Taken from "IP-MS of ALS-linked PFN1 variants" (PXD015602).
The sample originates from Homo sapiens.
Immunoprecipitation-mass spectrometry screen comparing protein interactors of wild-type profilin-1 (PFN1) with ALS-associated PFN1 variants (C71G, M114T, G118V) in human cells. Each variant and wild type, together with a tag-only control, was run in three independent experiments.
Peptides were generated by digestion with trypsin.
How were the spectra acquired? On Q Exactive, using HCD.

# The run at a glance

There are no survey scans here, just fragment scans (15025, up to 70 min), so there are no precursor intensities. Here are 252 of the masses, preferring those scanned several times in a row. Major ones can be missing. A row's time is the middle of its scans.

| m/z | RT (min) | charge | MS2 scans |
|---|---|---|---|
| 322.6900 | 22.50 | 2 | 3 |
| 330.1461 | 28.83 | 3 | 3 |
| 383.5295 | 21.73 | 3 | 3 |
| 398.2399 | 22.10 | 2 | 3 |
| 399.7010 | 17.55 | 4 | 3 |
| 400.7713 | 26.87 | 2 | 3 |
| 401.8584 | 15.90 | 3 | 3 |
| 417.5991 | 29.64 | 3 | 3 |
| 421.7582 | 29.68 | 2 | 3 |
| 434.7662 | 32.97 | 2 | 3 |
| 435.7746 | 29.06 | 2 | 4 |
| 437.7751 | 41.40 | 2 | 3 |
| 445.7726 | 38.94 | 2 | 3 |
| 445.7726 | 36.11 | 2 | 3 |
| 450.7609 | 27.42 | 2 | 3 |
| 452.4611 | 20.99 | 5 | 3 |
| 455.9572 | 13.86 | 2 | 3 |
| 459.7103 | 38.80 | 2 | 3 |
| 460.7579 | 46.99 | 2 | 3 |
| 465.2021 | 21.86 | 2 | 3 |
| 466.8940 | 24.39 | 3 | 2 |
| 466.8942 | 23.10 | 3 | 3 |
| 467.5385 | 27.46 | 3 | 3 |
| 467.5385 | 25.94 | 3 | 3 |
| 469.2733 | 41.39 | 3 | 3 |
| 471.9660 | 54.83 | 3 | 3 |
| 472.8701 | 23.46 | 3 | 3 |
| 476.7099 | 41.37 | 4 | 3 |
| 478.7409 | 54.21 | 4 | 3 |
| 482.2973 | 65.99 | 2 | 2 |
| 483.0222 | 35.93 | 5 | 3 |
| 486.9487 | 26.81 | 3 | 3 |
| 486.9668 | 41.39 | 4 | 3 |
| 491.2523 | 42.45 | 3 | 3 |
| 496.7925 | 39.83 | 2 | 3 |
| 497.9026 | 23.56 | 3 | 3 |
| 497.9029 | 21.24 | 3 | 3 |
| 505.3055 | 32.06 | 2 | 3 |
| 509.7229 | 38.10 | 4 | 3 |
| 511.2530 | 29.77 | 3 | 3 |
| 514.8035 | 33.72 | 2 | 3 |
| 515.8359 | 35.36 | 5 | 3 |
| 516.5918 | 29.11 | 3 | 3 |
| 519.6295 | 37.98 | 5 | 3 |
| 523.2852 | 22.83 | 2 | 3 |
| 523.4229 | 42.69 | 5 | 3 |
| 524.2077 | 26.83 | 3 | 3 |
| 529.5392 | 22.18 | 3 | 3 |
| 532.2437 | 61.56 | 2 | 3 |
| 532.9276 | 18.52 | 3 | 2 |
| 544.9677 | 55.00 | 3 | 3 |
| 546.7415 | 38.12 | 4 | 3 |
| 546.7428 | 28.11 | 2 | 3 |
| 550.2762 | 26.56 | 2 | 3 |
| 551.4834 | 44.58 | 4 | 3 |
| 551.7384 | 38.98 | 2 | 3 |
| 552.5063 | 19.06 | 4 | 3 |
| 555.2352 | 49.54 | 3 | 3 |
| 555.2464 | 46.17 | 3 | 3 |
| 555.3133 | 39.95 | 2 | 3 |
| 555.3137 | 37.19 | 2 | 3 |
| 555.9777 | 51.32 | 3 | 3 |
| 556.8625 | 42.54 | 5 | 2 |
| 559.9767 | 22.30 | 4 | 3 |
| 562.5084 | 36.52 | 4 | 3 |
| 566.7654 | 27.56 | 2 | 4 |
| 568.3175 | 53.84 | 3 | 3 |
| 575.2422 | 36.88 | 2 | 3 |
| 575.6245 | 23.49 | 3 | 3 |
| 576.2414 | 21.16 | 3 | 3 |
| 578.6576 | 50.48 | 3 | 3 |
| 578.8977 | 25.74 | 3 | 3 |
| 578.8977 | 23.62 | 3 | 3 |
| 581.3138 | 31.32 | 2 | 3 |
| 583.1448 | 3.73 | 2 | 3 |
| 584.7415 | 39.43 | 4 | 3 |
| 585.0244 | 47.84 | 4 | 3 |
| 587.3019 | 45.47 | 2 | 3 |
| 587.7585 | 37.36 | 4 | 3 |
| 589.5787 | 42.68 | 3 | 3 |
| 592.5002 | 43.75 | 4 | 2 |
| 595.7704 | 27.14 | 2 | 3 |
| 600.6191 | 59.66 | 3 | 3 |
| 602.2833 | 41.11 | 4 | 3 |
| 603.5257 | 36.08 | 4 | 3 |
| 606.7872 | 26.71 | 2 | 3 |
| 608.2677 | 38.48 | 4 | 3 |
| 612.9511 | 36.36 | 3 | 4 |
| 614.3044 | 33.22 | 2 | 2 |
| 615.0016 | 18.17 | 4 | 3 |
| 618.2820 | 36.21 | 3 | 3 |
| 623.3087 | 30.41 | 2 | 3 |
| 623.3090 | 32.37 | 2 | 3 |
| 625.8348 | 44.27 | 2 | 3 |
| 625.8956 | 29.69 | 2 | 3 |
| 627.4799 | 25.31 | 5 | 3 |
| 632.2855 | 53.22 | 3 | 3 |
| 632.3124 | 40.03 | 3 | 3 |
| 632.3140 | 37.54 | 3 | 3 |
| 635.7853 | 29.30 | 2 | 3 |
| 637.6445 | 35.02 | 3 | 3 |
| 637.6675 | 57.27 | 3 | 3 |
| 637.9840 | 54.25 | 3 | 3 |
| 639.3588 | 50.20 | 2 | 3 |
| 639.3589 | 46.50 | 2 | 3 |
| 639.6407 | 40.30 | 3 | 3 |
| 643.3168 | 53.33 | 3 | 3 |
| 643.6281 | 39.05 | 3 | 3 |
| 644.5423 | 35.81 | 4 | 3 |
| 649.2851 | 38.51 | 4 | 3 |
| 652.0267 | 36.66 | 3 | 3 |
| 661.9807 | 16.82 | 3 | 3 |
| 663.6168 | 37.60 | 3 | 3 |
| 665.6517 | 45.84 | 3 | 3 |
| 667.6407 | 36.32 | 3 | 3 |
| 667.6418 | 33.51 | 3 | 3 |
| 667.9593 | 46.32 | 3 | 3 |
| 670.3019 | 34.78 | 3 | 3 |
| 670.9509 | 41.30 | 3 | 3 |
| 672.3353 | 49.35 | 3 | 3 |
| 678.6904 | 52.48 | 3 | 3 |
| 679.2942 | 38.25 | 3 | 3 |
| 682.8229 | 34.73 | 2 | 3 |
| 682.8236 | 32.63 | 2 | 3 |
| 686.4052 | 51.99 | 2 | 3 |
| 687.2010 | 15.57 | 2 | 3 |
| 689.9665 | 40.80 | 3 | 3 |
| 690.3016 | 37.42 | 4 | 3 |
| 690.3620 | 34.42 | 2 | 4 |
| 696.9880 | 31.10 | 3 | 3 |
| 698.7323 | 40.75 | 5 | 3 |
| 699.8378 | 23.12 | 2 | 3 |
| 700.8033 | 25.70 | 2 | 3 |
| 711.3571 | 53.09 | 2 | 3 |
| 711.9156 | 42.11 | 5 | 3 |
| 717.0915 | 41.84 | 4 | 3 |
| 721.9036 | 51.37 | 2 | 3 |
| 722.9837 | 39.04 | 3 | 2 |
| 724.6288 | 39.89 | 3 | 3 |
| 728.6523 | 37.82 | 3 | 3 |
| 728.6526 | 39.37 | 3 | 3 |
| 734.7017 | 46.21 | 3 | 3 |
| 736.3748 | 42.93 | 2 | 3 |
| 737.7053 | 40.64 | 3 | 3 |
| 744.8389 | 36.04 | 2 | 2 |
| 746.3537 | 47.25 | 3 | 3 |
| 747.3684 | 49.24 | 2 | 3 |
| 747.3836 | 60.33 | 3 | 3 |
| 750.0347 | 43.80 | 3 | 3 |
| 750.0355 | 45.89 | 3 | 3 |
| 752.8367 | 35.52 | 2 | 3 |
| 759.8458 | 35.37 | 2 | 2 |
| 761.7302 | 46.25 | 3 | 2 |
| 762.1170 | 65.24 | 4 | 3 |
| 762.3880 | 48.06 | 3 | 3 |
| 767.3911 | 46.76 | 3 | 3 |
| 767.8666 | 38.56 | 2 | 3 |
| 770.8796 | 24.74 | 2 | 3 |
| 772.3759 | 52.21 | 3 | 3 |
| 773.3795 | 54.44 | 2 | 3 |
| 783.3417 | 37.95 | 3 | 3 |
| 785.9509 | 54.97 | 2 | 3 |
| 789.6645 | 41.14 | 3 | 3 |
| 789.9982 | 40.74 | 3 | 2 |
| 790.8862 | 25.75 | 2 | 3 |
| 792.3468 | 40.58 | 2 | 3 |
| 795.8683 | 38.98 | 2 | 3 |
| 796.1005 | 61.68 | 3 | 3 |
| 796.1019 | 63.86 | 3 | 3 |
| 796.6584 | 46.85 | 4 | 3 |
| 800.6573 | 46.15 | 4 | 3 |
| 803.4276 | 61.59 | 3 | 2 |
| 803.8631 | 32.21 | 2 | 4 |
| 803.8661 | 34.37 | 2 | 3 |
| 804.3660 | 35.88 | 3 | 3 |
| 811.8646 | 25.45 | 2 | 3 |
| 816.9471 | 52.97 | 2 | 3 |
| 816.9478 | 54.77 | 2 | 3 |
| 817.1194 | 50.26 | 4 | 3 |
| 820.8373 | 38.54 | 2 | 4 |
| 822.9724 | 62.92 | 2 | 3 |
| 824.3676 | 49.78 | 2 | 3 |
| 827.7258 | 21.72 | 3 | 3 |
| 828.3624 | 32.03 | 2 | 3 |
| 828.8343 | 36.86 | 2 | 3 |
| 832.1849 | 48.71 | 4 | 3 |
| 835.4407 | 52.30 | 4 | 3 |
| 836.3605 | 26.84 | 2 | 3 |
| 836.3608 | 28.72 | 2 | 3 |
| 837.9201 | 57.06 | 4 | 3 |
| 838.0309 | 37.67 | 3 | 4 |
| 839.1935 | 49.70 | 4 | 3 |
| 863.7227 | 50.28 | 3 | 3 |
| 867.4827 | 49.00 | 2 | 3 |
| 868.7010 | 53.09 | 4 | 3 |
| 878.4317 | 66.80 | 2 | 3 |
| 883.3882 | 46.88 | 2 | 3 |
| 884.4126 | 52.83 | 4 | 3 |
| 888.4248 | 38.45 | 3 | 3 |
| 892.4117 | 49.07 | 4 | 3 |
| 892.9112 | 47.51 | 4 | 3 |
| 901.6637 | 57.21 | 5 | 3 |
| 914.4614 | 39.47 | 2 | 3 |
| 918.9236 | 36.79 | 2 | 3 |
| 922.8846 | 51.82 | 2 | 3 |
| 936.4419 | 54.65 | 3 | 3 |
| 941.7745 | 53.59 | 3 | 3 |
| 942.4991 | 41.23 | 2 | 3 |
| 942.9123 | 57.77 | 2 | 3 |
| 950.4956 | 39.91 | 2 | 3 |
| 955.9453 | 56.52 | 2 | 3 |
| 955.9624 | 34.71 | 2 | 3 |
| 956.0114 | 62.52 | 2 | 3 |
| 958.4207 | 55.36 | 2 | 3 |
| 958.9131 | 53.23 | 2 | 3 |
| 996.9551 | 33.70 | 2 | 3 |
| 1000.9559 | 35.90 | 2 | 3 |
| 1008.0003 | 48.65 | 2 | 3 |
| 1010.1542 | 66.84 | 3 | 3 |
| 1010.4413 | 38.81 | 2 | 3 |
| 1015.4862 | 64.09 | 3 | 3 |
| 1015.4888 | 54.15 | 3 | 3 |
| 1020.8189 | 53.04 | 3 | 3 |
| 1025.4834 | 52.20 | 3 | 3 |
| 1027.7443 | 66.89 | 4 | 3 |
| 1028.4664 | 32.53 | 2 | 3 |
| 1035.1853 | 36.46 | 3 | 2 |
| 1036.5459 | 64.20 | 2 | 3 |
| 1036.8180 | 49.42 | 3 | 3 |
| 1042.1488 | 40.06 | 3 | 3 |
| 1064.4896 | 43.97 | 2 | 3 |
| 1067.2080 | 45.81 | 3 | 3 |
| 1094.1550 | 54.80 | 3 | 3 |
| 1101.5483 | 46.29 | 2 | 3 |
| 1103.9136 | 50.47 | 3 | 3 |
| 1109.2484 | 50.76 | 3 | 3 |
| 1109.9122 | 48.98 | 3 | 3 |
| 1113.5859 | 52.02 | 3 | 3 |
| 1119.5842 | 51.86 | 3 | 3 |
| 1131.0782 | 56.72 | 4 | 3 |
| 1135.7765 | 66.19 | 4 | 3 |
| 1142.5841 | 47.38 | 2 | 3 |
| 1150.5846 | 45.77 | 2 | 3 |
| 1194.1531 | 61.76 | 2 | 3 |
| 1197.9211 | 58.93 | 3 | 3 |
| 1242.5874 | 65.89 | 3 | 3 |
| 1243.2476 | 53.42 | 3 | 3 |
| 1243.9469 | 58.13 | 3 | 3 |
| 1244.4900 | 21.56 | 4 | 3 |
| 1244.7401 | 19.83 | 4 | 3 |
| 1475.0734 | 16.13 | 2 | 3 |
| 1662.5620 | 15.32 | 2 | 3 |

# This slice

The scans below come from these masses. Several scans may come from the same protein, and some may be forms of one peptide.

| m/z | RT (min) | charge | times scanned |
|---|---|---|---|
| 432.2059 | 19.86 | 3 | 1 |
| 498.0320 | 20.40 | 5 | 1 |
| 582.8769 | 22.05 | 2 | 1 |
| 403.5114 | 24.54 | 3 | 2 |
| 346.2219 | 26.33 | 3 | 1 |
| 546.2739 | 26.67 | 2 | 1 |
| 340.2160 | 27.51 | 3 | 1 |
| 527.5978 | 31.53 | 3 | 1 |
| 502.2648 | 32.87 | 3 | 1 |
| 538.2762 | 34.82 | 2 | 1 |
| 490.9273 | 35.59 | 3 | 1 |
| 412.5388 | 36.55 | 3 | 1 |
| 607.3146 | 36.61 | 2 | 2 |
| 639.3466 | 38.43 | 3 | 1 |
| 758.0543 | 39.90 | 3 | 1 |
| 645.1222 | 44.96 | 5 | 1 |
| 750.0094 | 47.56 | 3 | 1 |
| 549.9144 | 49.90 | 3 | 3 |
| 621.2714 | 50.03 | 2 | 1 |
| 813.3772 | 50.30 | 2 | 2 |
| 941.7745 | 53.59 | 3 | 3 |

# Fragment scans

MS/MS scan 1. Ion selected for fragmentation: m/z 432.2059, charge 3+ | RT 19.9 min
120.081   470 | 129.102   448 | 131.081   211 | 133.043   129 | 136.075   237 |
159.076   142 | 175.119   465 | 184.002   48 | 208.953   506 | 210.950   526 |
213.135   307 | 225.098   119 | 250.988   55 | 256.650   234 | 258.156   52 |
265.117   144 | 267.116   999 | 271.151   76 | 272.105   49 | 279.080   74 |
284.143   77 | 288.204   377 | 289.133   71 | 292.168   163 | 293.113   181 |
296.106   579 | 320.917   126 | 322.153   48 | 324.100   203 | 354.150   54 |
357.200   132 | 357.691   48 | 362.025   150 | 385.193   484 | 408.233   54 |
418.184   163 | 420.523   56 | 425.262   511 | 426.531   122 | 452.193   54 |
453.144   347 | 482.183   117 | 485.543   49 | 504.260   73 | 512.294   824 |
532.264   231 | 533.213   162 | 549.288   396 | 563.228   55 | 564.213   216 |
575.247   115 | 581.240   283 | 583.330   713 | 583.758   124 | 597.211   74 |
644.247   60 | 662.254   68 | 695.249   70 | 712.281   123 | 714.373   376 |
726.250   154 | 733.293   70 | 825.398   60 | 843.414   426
Marked peaks: 131.08 -> internal AS-CO; 133.04 -> Imm-C(cam); 136.08 -> Imm-Y; 159.08 -> internal AS; 175.12 -> y1; 213.14 -> y3^2+; 225.10 -> internal SH; 256.65 -> y4^2+; 265.12 -> internal YE-CO; 272.11 -> b2-NH3; 288.20 -> y2; 289.13 -> b2; 292.17 -> y5^2+; 293.11 -> internal YE; 296.11 -> internal C(+57.02)Y-CO; 324.10 -> internal C(+57.02)Y; 357.69 -> y6^2+; 408.23 -> y3-NH3; 425.26 -> y3; 426.53 -> prec-NH3^3+; 452.19 -> b3; 453.14 -> internal C(+57.02)YE; 512.29 -> y4; 563.23 -> b4-H2O; 564.21 -> b4-NH3; 575.25 -> y9-NH3^2+; 581.24 -> b4; 583.33 -> y5; 583.76 -> y9^2+; 695.25 -> b5-NH3; 712.28 -> b5; 714.37 -> y6; 825.40 -> y7-H2O; 843.41 -> y7
Hits:
  KC(+57.02)YEMASHLR: confident, 99%
Source protein: Profilin-1 (PFN1, P07737)

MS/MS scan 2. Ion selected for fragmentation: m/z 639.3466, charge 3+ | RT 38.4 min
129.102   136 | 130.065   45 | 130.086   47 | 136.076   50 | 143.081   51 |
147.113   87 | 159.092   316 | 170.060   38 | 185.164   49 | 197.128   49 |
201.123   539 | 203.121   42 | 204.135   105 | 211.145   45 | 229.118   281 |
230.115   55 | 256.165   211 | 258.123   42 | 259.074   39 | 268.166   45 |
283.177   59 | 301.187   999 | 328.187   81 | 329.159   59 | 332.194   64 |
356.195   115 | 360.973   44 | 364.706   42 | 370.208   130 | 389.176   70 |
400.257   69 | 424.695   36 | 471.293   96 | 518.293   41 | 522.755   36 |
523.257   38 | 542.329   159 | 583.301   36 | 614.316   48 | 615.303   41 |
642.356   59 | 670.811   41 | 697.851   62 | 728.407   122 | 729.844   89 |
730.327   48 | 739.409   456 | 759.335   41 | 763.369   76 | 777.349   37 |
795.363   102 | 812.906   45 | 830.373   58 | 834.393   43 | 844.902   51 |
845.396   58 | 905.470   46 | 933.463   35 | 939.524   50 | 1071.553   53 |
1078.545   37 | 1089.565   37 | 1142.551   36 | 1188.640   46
Marked peaks: 129.10 -> y1-H2O; 130.09 -> y1-NH3; 136.08 -> Imm-Y; 143.08 -> b2; 147.11 -> y1; 159.09 -> Imm-W; 197.13 -> internal VP; 204.14 -> y2; 256.17 -> b3; 258.12 -> internal WA; 268.17 -> internal AVP; 283.18 -> y3-H2O; 301.19 -> y3; 329.16 -> internal WAA; 356.20 -> y7-NH3^2+; 364.71 -> y7^2+; 400.26 -> y4; 471.29 -> y5; 542.33 -> y6; 728.41 -> y7; 905.47 -> b9; 1071.55 -> b11-H2O; 1089.57 -> b11; 1188.64 -> b12
Hits:
  AAIVGYKDSPSVWAAVPGK: confident, 99%
Source protein: Profilin-1 (PFN1, P07737)

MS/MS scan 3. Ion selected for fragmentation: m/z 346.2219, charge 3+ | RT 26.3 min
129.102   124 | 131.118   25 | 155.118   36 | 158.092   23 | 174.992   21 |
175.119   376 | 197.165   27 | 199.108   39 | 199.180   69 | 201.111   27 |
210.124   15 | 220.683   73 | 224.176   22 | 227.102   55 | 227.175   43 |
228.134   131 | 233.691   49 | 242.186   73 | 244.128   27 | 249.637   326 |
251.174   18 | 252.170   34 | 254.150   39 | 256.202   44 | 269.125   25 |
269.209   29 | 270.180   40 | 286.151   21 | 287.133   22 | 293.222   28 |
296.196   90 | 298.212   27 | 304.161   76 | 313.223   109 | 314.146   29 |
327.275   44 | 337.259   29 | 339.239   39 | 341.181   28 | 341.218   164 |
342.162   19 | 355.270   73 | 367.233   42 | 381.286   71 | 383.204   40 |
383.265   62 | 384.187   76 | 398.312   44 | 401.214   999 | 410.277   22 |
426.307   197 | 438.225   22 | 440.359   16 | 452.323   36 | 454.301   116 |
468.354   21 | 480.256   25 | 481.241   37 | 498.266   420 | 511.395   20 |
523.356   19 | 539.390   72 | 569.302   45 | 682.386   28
Marked peaks: 158.09 -> y1-NH3; 175.12 -> y1; 199.11 -> internal PE-CO; 199.18 -> internal II-CO; 201.11 -> y3^2+; 224.18 -> b2-H2O; 227.10 -> internal PE; 227.18 -> internal II; 228.13 -> y6^3+; 242.19 -> b2; 249.64 -> y4^2+; 286.15 -> y2-H2O; 287.13 -> y2-NH3; 298.21 -> internal IIA; 304.16 -> y2; 327.28 -> a3; 337.26 -> b3-H2O; 355.27 -> b3; 383.20 -> y3-H2O; 384.19 -> y3-NH3; 401.21 -> y3; 426.31 -> internal KIIA; 440.36 -> a4; 468.35 -> b4; 480.26 -> y4-H2O; 481.24 -> y4-NH3; 498.27 -> y4; 511.40 -> a5; 539.39 -> b5; 569.30 -> y5; 682.39 -> y6
Hits:
  IKIIAPPER: confident, 98%
Source protein: Actin, cytoplasmic 1 (ACTB, P60709) (or a close relative)

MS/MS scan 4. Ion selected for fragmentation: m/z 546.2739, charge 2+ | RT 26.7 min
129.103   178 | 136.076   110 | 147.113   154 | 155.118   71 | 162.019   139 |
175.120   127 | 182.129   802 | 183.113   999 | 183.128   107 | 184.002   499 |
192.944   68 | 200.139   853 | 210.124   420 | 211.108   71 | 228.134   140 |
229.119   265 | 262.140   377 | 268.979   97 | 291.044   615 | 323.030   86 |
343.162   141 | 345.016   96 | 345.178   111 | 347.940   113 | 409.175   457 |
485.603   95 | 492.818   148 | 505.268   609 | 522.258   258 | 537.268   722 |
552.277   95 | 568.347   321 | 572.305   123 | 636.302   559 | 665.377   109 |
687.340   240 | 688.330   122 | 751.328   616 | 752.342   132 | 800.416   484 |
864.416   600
Marked peaks: 129.10 -> y1-H2O; 147.11 -> y1; 200.14 -> a2; 210.12 -> b2-H2O; 211.11 -> b2-NH3; 228.13 -> b2; 229.12 -> internal LD; 262.14 -> y2; 343.16 -> internal LDN; 345.18 -> y3-CH4SO; 409.18 -> y3; 522.26 -> y4; 537.27 -> prec-H2O^2+; 552.28 -> b5-H2O; 572.31 -> y5-CH4SO; 636.30 -> y5; 751.33 -> y6; 800.42 -> y7-CH4SO; 864.42 -> y7
Hits:
  QVLDNLM(+15.99)DK: confident, 99%
Source protein: Ras-associated and pleckstrin homology domains-containing protein 1 (RAPH1, Q70E73)

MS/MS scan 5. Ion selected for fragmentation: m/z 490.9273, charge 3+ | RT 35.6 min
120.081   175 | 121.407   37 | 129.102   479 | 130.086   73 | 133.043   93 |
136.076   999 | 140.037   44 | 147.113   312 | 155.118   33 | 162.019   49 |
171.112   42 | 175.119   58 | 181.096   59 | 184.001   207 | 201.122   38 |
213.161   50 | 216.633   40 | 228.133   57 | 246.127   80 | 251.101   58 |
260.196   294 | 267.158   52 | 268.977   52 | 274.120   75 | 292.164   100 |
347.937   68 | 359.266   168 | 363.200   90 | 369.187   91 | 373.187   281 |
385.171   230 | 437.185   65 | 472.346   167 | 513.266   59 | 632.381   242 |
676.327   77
Marked peaks: 129.10 -> y1-H2O; 130.09 -> y1-NH3; 133.04 -> Imm-C(cam); 136.08 -> Imm-Y; 147.11 -> y1; 213.16 -> internal LV; 246.13 -> internal C(+57.02)L-CO; 260.20 -> y2; 274.12 -> internal C(+57.02)L; 292.16 -> b2; 359.27 -> y3; 363.20 -> b3; 373.19 -> internal C(+57.02)LV; 385.17 -> internal APTD; 437.19 -> internal YC(+57.02)L; 472.35 -> y4; 632.38 -> y5; 676.33 -> b6
Hits:
  YKAPTDYC(+57.02)LVLK: confident, 99%
Source protein: Ras-associated and pleckstrin homology domains-containing protein 1 (RAPH1, Q70E73)

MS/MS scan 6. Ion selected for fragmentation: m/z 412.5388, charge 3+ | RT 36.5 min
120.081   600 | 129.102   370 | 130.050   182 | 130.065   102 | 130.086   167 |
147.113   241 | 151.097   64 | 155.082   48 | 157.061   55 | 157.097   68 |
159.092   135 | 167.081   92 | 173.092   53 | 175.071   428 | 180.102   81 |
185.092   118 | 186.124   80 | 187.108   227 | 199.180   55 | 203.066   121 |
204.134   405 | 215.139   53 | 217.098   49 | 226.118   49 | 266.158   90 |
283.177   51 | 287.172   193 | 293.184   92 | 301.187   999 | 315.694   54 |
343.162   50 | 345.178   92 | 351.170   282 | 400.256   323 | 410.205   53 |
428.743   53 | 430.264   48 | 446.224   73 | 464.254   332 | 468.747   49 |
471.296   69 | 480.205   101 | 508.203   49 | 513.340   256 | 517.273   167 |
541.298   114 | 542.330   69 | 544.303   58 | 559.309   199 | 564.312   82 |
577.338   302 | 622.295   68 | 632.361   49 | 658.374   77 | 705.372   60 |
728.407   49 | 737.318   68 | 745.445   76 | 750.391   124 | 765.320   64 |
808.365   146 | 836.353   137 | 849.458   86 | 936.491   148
Marked peaks: none made
Hits: no confident match

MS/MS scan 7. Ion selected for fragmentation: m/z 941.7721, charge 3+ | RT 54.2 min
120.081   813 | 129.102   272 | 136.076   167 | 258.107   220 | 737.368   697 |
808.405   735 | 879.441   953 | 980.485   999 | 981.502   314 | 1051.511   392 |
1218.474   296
Marked peaks: 120.08 -> Imm-F; 129.10 -> y1-H2O; 136.08 -> Imm-Y; 258.11 -> internal EQ; 737.37 -> y7; 808.41 -> y8; 879.44 -> y9; 980.49 -> y10
Hits:
  EKLC(+57.02)YVALDFEQEM(+15.99)ATAASSSSLEK: possible, 60%
  something else: possible, 40%
Source protein: Actin, cytoplasmic 1 (ACTB, P60709) (or a close relative), if the peptide is right

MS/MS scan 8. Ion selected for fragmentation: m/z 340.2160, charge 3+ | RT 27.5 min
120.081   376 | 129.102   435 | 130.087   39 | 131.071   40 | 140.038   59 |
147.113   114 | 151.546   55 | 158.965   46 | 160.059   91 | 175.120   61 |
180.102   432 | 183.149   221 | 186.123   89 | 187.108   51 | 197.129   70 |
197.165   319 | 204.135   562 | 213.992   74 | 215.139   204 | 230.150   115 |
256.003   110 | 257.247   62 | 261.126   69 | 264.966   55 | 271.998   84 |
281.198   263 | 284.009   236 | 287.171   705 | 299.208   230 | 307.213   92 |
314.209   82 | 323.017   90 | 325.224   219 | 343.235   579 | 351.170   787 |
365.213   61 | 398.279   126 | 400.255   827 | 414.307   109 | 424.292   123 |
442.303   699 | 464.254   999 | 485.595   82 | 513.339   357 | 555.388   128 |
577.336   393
Marked peaks: 129.10 -> y1-H2O; 130.09 -> y1-NH3; 147.11 -> y1; 186.12 -> y2-H2O; 187.11 -> y2-NH3; 197.13 -> internal TL-H2O; 204.14 -> y2; 215.14 -> internal TL; 230.15 -> b2; 261.13 -> internal LM(+15.99); 287.17 -> y3-CH4SO; 314.21 -> internal TLV; 325.22 -> b3-H2O; 343.24 -> b3; 351.17 -> y3; 400.26 -> y4-CH4SO; 414.31 -> a4; 424.29 -> b4-H2O; 442.30 -> b4; 464.25 -> y4; 513.34 -> y5-CH4SO; 555.39 -> b5; 577.34 -> y5
Hits:
  KTLVLLM(+15.99)GK: confident, 99%
Source protein: Profilin-1 (PFN1, P07737)

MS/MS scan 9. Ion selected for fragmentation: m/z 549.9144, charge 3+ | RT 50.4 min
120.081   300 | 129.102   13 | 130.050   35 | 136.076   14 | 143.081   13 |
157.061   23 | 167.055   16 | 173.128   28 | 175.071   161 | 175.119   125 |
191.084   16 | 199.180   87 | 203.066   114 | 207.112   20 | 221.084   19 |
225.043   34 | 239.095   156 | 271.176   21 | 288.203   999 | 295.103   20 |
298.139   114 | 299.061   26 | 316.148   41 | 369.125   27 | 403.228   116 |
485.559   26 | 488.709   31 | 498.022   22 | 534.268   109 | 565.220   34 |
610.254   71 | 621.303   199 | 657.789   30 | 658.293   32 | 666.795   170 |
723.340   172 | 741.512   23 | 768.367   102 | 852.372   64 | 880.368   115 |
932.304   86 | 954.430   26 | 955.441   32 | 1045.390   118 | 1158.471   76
Marked peaks: 120.08 -> Imm-F; 175.07 -> a2; 175.12 -> y1; 203.07 -> b2; 271.18 -> y2-NH3; 288.20 -> y2; 298.14 -> b3-H2O; 316.15 -> b3; 403.23 -> y3; 488.71 -> y8^2+; 534.27 -> y4; 610.25 -> y10^2+; 621.30 -> y5; 657.79 -> y11-H2O^2+; 658.29 -> y11-NH3^2+; 666.80 -> y11^2+; 723.34 -> y12^2+; 768.37 -> y6; 852.37 -> a8; 880.37 -> b8
Hits:
  DSLLQDGEFSMDLR and a sodium ion in place of a proton (+21.982 Da), position not fixed by the fragments: probable, 90%
Source protein: Profilin-1 (PFN1, P07737)

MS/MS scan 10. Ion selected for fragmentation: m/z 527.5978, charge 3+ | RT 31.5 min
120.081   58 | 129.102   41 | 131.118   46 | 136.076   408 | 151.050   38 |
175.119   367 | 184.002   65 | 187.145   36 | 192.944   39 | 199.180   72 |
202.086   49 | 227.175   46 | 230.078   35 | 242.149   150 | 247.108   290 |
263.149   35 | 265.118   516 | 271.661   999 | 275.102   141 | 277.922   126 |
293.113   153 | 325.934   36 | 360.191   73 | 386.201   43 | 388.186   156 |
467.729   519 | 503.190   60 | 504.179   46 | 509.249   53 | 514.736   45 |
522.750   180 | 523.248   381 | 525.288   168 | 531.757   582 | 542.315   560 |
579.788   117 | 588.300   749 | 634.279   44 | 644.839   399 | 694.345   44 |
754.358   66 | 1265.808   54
Marked peaks: 136.08 -> Imm-Y; 175.12 -> y1; 199.18 -> internal LL-CO; 227.18 -> internal LL; 230.08 -> internal ND; 242.15 -> internal LQ; 263.15 -> y4-NH3^2+; 265.12 -> a2; 271.66 -> y4^2+; 275.10 -> b2-H2O; 293.11 -> b2; 388.19 -> b3-H2O; 467.73 -> y7^2+; 522.75 -> y8-H2O^2+; 523.25 -> y8-NH3^2+; 525.29 -> y4-NH3; 531.76 -> y8^2+; 542.32 -> y4; 579.79 -> y9-NH3^2+; 588.30 -> y9^2+; 644.84 -> y10^2+; 754.36 -> y6-NH3
Hits:
  EYLLQYNDPNRR: confident, 99%
Source protein: NADH dehydrogenase [ubiquinone] 1 beta subcomplex subunit 4 (NDUFB4, O95168)

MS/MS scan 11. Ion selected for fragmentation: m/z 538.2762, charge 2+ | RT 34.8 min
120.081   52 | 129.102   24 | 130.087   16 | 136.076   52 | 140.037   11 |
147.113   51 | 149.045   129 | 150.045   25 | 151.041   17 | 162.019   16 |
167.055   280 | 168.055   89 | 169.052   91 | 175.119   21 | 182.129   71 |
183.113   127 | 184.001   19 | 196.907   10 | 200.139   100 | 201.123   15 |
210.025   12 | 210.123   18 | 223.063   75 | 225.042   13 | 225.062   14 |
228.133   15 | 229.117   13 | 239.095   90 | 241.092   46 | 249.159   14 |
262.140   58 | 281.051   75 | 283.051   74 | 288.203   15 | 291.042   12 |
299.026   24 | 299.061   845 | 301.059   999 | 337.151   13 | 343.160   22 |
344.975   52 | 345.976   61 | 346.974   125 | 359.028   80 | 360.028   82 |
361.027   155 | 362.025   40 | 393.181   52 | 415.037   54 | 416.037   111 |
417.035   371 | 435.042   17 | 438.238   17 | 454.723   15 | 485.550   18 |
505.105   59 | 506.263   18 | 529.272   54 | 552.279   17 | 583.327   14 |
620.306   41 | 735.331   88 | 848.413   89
Compared with scan 4, this peptide measures about 16.00 Da lighter. Recurring here: scan 4's b2, y1 and y2. Shifted by that mass: that scan's y3 to 393.18, y4 to 506.26, y5 to 620.31, y6 to 735.33, y7 to 848.41.
Marked peaks: 129.10 -> y1-H2O; 130.09 -> y1-NH3; 147.11 -> y1; 200.14 -> a2; 210.12 -> b2-H2O; 228.13 -> b2; 262.14 -> y2; 393.18 -> y3; 438.24 -> b4-H2O; 506.26 -> y4; 529.27 -> prec-H2O^2+; 552.28 -> b5-H2O; 620.31 -> y5; 735.33 -> y6; 848.41 -> y7
Hits:
  QVLDNLMDK: probable, 90%
Source protein: Ras-associated and pleckstrin homology domains-containing protein 1 (RAPH1, Q70E73)

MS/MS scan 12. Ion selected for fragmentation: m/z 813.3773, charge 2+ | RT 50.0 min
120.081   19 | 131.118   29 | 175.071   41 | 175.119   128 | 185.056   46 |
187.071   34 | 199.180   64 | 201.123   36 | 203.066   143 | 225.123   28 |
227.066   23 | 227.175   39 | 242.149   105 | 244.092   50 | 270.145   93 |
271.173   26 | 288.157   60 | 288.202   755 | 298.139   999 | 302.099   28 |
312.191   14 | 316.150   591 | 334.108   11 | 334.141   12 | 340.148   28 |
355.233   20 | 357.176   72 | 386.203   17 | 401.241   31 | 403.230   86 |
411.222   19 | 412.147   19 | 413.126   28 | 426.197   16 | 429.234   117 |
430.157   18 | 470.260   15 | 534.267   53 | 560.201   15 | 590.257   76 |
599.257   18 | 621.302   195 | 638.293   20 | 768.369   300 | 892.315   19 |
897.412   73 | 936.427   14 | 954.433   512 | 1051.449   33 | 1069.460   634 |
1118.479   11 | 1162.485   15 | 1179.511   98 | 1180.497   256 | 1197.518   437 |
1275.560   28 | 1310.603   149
Compared with scan 9, the neutral mass is about 21.98 Da lighter. Shared peaks include that scan's b2, b3, y1, y2, y3, y4, y5 and y6. Moved by the same mass, divided by the ion's charge: that scan's y10^2+ to 599.26.
Marked peaks: 120.08 -> Imm-F; 175.07 -> a2; 175.12 -> y1; 185.06 -> b2-H2O; 187.07 -> internal GE; 199.18 -> internal LL-CO; 201.12 -> internal SL; 203.07 -> b2; 227.18 -> internal LL; 242.15 -> internal LQ; 244.09 -> internal QD; 271.17 -> y2-NH3; 288.16 -> a3; 288.20 -> y2; 298.14 -> b3-H2O; 302.10 -> internal DGE; 316.15 -> b3; 334.11 -> internal SMD; 334.14 -> internal GEF; 355.23 -> internal LLQ; 357.18 -> internal LQD; 386.20 -> y3-NH3; 401.24 -> a4; 403.23 -> y3; 411.22 -> b4-H2O; 429.23 -> b4; 430.16 -> internal QDGE; 470.26 -> internal LLQD; 534.27 -> y4; 590.26 -> y10-H2O^2+; 599.26 -> y10^2+; 621.30 -> y5; 768.37 -> y6; 897.41 -> y7; 936.43 -> y8-H2O; 954.43 -> y8; 1051.45 -> y9-H2O; 1069.46 -> y9; 1179.51 -> y10-H2O; 1180.50 -> y10-NH3; 1197.52 -> y10; 1310.60 -> y11
Hits:
  DSLLQDGEFSMDLR: confident, 99%
Source protein: Profilin-1 (PFN1, P07737)

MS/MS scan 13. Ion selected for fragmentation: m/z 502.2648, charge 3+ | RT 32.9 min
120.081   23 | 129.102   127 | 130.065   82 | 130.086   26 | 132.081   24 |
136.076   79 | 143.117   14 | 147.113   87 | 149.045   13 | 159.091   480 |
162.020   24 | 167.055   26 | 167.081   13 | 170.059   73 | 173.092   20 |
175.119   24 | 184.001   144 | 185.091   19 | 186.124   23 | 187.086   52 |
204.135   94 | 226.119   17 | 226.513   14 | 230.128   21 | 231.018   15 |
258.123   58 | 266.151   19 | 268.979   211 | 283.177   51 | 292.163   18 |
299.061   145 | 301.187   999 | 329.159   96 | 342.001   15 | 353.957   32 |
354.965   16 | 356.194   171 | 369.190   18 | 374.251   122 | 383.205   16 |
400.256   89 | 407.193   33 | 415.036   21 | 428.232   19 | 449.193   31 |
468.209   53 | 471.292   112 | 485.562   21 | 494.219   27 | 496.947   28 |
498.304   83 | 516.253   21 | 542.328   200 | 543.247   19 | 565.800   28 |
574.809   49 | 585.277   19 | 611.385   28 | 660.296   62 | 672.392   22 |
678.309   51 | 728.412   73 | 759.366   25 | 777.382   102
Relative to scan 2, this peptide measures about 411.25 Da lighter. Shared peaks include scan 2's y1, y2, y3, y4, y5, y6 and y7. Shifted by that mass: scan 2's b9 to 494.22 (b4 here), b11 to 678.31 (b6 here), b12 to 777.38 (b7 here).
Marked peaks: 129.10 -> y1-H2O; 130.09 -> y1-NH3; 136.08 -> Imm-Y; 147.11 -> y1; 159.09 -> Imm-W; 167.08 -> internal SP-H2O; 185.09 -> internal SP; 186.12 -> y2-H2O; 204.14 -> y2; 230.13 -> internal WA-CO; 258.12 -> internal WA; 283.18 -> y3-H2O; 292.16 -> b2; 301.19 -> y3; 329.16 -> internal WAA; 356.19 -> y7-NH3^2+; 400.26 -> y4; 407.19 -> b3; 428.23 -> internal VWAA; 471.29 -> y5; 494.22 -> b4; 542.33 -> y6; 660.30 -> b6-H2O; 678.31 -> b6; 728.41 -> y7; 759.37 -> b7-H2O; 777.38 -> b7
Hits:
  YKDSPSVWAAVPGK: confident, 99%
Source protein: Profilin-1 (PFN1, P07737)

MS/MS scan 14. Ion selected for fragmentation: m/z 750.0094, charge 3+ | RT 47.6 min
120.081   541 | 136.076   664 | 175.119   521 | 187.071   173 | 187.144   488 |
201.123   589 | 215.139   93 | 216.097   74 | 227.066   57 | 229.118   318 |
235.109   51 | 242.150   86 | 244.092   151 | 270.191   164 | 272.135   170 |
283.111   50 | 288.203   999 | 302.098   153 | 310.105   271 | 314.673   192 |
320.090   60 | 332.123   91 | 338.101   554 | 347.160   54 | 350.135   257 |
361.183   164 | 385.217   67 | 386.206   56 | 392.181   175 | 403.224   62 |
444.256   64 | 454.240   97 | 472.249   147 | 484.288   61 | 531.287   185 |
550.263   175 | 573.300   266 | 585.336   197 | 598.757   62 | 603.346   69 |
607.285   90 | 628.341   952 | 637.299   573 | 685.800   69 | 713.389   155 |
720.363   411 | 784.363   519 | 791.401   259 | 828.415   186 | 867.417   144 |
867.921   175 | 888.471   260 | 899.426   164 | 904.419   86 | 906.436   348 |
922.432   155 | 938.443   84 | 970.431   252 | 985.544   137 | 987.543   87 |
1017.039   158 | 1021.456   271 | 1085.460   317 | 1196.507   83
Against scan 12, the neutral mass is about 622.27 Da heavier. The peaks in common include that scan's y1, y2 and y3.
Marked peaks: 120.08 -> Imm-F; 175.12 -> y1; 270.19 -> y2-H2O; 288.20 -> y2; 302.10 -> internal DGE; 310.11 -> a3; 320.09 -> b3-H2O; 338.10 -> b3; 385.22 -> y3-H2O; 386.21 -> y3-NH3; 403.22 -> y3; 472.25 -> internal IRDS; 484.29 -> internal VIRD; 550.26 -> y4; 573.30 -> y5-CH4SO; 607.29 -> b5; 637.30 -> y5; 720.36 -> y6-CH4SO; 784.36 -> y6; 899.43 -> y15^2+; 904.42 -> b8-H2O; 906.44 -> y8-CH4SO; 922.43 -> b8; 970.43 -> y8; 1021.46 -> y9-CH4SO; 1085.46 -> y9
Hits:
  C(+47.98)SVIRDSLLQDGEFSM(+15.99)DLR: probable, 85%
  something else: unlikely, 15%
Source protein: Profilin-1 (PFN1, P07737)

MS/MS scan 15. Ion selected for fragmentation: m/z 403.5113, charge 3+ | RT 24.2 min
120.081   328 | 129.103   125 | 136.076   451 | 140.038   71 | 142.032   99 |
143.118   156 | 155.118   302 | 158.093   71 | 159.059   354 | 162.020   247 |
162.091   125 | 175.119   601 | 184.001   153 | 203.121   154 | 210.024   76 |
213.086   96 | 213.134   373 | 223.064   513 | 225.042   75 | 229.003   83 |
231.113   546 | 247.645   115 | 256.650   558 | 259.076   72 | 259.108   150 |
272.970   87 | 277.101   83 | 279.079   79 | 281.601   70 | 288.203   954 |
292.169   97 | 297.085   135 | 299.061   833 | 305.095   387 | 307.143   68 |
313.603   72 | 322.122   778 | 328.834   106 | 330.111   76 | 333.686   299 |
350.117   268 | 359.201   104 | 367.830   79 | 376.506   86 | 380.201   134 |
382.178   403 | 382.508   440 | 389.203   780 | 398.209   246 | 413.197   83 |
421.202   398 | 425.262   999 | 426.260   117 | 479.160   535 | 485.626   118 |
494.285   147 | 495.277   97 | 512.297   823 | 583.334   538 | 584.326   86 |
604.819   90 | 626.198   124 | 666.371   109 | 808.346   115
Against scan 1, this peptide measures about 86.08 Da lighter. The peaks in common include scan 1's y1, y2, y3, y3^2+, y4, y4^2+, y5 and y5^2+. Shifted by that mass: that scan's b5 to 626.20 (b4 here).
Marked peaks: 136.08 -> Imm-Y; 158.09 -> y1-NH3; 159.06 -> a1; 175.12 -> y1; 213.13 -> y3^2+; 247.65 -> y4-H2O^2+; 256.65 -> y4^2+; 288.20 -> y2; 292.17 -> y5^2+; 322.12 -> a2; 350.12 -> b2; 382.18 -> prec-CH4SO^3+; 421.20 -> y7-H2O^2+; 425.26 -> y3; 479.16 -> b3; 494.29 -> y4-H2O; 512.30 -> y4; 583.33 -> y5; 626.20 -> b4; 666.37 -> y6-CH4SO
Hits:
  (+26.02)-C(+57.02)YEM(+15.99)ASHLR: probable, 90%
Source protein: Profilin-1 (PFN1, P07737)

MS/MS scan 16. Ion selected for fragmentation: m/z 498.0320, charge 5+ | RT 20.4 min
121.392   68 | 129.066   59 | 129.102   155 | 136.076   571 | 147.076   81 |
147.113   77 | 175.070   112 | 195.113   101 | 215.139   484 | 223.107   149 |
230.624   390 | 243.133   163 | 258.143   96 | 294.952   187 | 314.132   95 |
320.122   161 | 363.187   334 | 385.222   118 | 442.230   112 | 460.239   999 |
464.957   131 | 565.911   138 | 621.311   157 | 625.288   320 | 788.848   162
Marked peaks: 129.10 -> y1-H2O; 136.08 -> Imm-Y; 147.08 -> a2; 147.11 -> y1; 175.07 -> b2; 215.14 -> internal EL-CO; 230.62 -> y4^2+; 243.13 -> internal EL; 258.14 -> y2-H2O; 314.13 -> internal PSE; 320.12 -> b3-H2O; 363.19 -> y3; 442.23 -> y4-H2O; 460.24 -> y4
Hits:
  SSYPDHKEGEDPNKAEELPSEK: possible, 60%
  something else: possible, 40%
Source protein: Cytoplasmic 60S subunit biogenesis factor ZNF622 (ZNF622, Q969S3), if the peptide is right

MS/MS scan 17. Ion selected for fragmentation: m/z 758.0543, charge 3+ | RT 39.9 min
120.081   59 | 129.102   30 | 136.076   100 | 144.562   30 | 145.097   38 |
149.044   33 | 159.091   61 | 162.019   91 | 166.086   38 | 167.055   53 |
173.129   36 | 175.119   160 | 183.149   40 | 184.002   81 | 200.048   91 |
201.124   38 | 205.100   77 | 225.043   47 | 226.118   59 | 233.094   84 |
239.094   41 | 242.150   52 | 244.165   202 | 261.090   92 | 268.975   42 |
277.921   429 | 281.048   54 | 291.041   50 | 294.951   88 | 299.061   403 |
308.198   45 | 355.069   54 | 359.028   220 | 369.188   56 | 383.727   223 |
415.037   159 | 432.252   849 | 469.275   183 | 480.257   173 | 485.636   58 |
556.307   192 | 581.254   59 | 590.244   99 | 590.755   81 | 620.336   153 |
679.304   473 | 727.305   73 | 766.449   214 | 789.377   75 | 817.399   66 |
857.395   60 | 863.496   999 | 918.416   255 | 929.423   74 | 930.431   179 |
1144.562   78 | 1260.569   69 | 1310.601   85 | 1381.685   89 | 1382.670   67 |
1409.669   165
Marked peaks: 129.10 -> y1-H2O; 136.08 -> Imm-Y; 173.13 -> internal SL-CO; 201.12 -> internal SL; 226.12 -> internal PQ; 233.09 -> a2; 244.17 -> y2; 261.09 -> b2; 308.20 -> internal PPL; 383.73 -> y7^2+; 432.25 -> y8^2+; 469.28 -> y4; 556.31 -> y5; 590.24 -> b10-H2O^2+; 620.34 -> internal PPLSPQ; 766.45 -> y7; 863.50 -> y8; 1409.67 -> b12
Hits:
  MESMNRPYTSLVPPLSPQPK: probable, 90%
Source protein: Ras-associated and pleckstrin homology domains-containing protein 1 (RAPH1, Q70E73)

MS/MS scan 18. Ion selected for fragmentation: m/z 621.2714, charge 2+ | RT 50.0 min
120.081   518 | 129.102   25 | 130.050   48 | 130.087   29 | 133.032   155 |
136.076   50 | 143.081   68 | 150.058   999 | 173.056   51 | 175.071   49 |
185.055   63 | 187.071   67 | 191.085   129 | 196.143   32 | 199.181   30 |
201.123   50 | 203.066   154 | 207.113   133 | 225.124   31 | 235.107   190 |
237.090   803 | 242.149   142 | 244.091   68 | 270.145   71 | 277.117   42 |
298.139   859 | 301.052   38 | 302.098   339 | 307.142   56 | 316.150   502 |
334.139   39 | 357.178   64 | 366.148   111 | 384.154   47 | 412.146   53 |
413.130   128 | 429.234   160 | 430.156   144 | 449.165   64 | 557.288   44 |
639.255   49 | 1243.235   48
Against scan 12, this peptide measures about 384.21 Da lighter. The peaks in common include scan 12's b2, b3 and b4. Moved by the same mass: scan 12's y4 to 150.06 (y1 here), y5 to 237.09 (y2 here), y6 to 384.15 (y3 here).
Marked peaks: 120.08 -> Imm-F; 150.06 -> y1; 173.06 -> internal DG; 175.07 -> a2; 185.06 -> b2-H2O; 187.07 -> internal GE; 201.12 -> internal SL; 203.07 -> b2; 207.11 -> internal FS-CO; 235.11 -> internal FS; 237.09 -> y2; 242.15 -> internal LQ; 244.09 -> internal QD; 277.12 -> internal EF; 298.14 -> b3-H2O; 302.10 -> internal DGE; 316.15 -> b3; 334.14 -> internal GEF; 357.18 -> internal LQD; 366.15 -> y3-H2O; 384.15 -> y3; 429.23 -> b4; 430.16 -> internal QDGE; 449.17 -> internal DGEF; 557.29 -> b5
Hits:
  DSLLQDGEFSM: confident, 99%
Source protein: Profilin-1 (PFN1, P07737)

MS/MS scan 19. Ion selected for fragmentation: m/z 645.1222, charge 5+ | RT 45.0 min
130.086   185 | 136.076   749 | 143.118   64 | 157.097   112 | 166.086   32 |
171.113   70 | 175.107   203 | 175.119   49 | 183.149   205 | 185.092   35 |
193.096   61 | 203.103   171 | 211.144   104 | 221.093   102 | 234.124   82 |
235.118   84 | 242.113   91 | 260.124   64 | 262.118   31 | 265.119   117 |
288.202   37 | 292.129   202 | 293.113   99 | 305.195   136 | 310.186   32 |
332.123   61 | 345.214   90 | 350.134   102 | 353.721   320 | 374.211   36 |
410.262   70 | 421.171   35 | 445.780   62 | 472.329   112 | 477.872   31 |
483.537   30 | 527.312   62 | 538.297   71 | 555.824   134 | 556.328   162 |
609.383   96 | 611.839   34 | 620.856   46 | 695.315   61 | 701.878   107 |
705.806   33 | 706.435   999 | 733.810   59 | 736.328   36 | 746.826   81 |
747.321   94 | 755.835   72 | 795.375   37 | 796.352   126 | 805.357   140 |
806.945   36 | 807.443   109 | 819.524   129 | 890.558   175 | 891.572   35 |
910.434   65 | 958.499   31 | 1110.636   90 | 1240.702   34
Marked peaks: 136.08 -> Imm-Y; 143.12 -> internal GI-CO; 157.10 -> internal GV; 171.11 -> internal GI; 175.11 -> a2; 175.12 -> y1; 183.15 -> internal PI-CO; 185.09 -> b2-H2O; 193.10 -> internal GY-CO; 203.10 -> b2; 211.14 -> internal PI; 221.09 -> internal GY; 235.12 -> internal PH; 242.11 -> b3-H2O; 260.12 -> b3; 265.12 -> internal YE-CO; 288.20 -> y2; 292.13 -> internal GYA; 293.11 -> internal YE; 305.20 -> y5^2+; 332.12 -> internal YEG-H2O; 350.13 -> internal YEG; 353.72 -> y6^2+; 410.26 -> y7^2+; 421.17 -> internal EGYA; 445.78 -> y8^2+; 472.33 -> y4; 527.31 -> y9^2+; 538.30 -> y14^3+; 555.82 -> y10^2+; 556.33 -> y10^2+ M+1; 609.38 -> y5; 611.84 -> y11-NH3^2+; 701.88 -> y12^2+; 706.44 -> y6; 746.83 -> b15-H2O^2+; 747.32 -> b15-H2O^2+ M+1; 755.84 -> b15^2+; 796.35 -> b16-H2O^2+; 805.36 -> b16^2+; 806.95 -> y14^2+; 819.52 -> y7; 890.56 -> y8; 910.43 -> b18^2+; 1110.64 -> y10
Hits:
  TTGIVM(+15.99)DSGDGVTHTVPIYEGYALPHAILR and a sodium ion in place of a proton (+21.982 Da), position not fixed by the fragments: possible, 40%
  something else: possible, 60%
Source protein: Actin, cytoplasmic 1 (ACTB, P60709) (or a close relative), if the peptide is right

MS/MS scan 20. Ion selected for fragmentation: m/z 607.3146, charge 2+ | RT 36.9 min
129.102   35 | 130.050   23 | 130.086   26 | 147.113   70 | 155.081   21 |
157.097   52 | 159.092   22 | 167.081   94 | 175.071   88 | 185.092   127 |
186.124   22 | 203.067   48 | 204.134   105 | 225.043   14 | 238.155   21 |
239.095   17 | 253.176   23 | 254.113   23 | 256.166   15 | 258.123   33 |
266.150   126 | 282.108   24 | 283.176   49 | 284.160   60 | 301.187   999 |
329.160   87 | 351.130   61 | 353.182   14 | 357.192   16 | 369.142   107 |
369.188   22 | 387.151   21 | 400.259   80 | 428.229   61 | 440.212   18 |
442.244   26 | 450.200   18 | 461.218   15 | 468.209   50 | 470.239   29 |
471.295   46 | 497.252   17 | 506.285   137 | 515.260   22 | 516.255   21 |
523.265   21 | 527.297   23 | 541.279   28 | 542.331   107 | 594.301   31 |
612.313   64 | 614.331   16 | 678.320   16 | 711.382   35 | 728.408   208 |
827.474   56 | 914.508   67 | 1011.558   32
Relative to scan 13, this peptide measures about 291.16 Da lighter. Recurring here: scan 13's y1, y2, y3, y4, y5, y6 and y7. Moved by the same mass: that scan's b4 to 203.07 (b2 here), b6 to 387.15 (b4 here).
Marked peaks: 129.10 -> y1-H2O; 130.09 -> y1-NH3; 147.11 -> y1; 155.08 -> internal PG; 157.10 -> internal SP-CO; 159.09 -> Imm-W; 167.08 -> internal SP-H2O; 175.07 -> a2; 185.09 -> internal SP; 186.12 -> y2-H2O; 203.07 -> b2; 204.13 -> y2; 258.12 -> internal WA; 282.11 -> b3-H2O; 283.18 -> y3-H2O; 284.16 -> y3-NH3; 301.19 -> y3; 329.16 -> internal WAA; 357.19 -> internal VWA; 369.14 -> b4-H2O; 387.15 -> b4; 400.26 -> y4; 428.23 -> internal VWAA; 468.21 -> b5-H2O; 470.24 -> internal PSVW; 471.30 -> y5; 506.29 -> y10^2+; 541.28 -> internal PSVWA; 542.33 -> y6; 612.31 -> internal PSVWAA; 711.38 -> y7-NH3; 728.41 -> y7; 827.47 -> y8; 914.51 -> y9; 1011.56 -> y10
Hits:
  DSPSVWAAVPGK: confident, 99%
Source protein: Profilin-1 (PFN1, P07737)

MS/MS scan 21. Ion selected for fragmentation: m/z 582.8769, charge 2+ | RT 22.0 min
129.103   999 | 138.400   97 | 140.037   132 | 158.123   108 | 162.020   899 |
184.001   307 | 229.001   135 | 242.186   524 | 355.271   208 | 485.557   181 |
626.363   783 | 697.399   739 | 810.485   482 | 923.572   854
Compared with scan 3, the neutral mass is about 128.10 Da heavier. The peaks in common include scan 3's b2 and b3. Moved by the same mass: that scan's y4 to 626.36 (y5 here), y5 to 697.40 (y6 here), y6 to 810.49 (y7 here).
Marked peaks: 129.10 -> y1-H2O; 242.19 -> b2; 355.27 -> b3; 626.36 -> y5; 697.40 -> y6; 810.49 -> y7; 923.57 -> y8
Hits:
  IKIIAPPERK: probable, 90%
Source protein: Actin, cytoplasmic 1 (ACTB, P60709) (or a close relative)

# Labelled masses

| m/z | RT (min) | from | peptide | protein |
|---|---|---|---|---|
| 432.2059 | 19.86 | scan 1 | KC(+57.02)YEMASHLR | PFN1 |
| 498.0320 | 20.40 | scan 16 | SSYPDHKEGEDPNKAEELPSEK (uncertain) | ZNF622, if the peptide is right |
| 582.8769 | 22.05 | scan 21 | IKIIAPPERK | ACTB (or a close relative) |
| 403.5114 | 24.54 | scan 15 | (+26.02)-C(+57.02)YEM(+15.99)ASHLR | PFN1 |
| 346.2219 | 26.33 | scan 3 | IKIIAPPER | ACTB (or a close relative) |
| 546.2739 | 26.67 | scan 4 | QVLDNLM(+15.99)DK | RAPH1 |
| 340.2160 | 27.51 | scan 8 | KTLVLLM(+15.99)GK | PFN1 |
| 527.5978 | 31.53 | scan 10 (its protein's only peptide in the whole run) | EYLLQYNDPNRR | NDUFB4 (rests on one peptide) |
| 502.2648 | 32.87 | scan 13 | YKDSPSVWAAVPGK | PFN1 |
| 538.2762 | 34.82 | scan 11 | QVLDNLMDK | RAPH1 |
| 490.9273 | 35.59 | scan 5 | YKAPTDYC(+57.02)LVLK | RAPH1 |
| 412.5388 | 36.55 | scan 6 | unlabelled | - |
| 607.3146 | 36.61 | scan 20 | DSPSVWAAVPGK | PFN1 |
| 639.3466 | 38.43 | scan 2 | AAIVGYKDSPSVWAAVPGK | PFN1 |
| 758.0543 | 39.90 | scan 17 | MESMNRPYTSLVPPLSPQPK | RAPH1 |
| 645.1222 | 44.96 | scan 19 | TTGIVM(+15.99)DSGDGVTHTVPIYEGYALPHAILR with a sodium ion in place of a proton (+21.982 Da) (unlocalised) (only a guess) | ACTB (or a close relative), if the peptide is right |
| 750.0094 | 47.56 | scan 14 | C(+47.98)SVIRDSLLQDGEFSM(+15.99)DLR | PFN1 |
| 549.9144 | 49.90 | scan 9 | DSLLQDGEFSMDLR with a sodium ion in place of a proton (+21.982 Da); the site is not settled | PFN1 |
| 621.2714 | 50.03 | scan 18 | DSLLQDGEFSM | PFN1 |
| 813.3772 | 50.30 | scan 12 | DSLLQDGEFSMDLR | PFN1 |
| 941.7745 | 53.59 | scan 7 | EKLC(+57.02)YVALDFEQEM(+15.99)ATAASSSSLEK (uncertain) | ACTB (or a close relative), if the peptide is right |

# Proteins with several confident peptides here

- Scans 1, 2, 8, 9, 12, 13, 14, 15, 18 and 20: 9 peptides of Profilin-1 (PFN1, P07737). These scans cover residues 20-38, 71-89, 108-116 and 127-136 of its 140 residues.
- Scans 3 and 21: 2 peptides of Actin, cytoplasmic 1 (ACTB, P60709). These scans cover residues 327-336 of its 375 residues. Each could also come from a close relative. Scans 7 and 19 may belong here too.
- Scans 4, 5, 11 and 17: 3 peptides of Ras-associated and pleckstrin homology domains-containing protein 1 (RAPH1, Q70E73). These scans cover residues 295-303, 460-471 and 595-614 of its 1250 residues.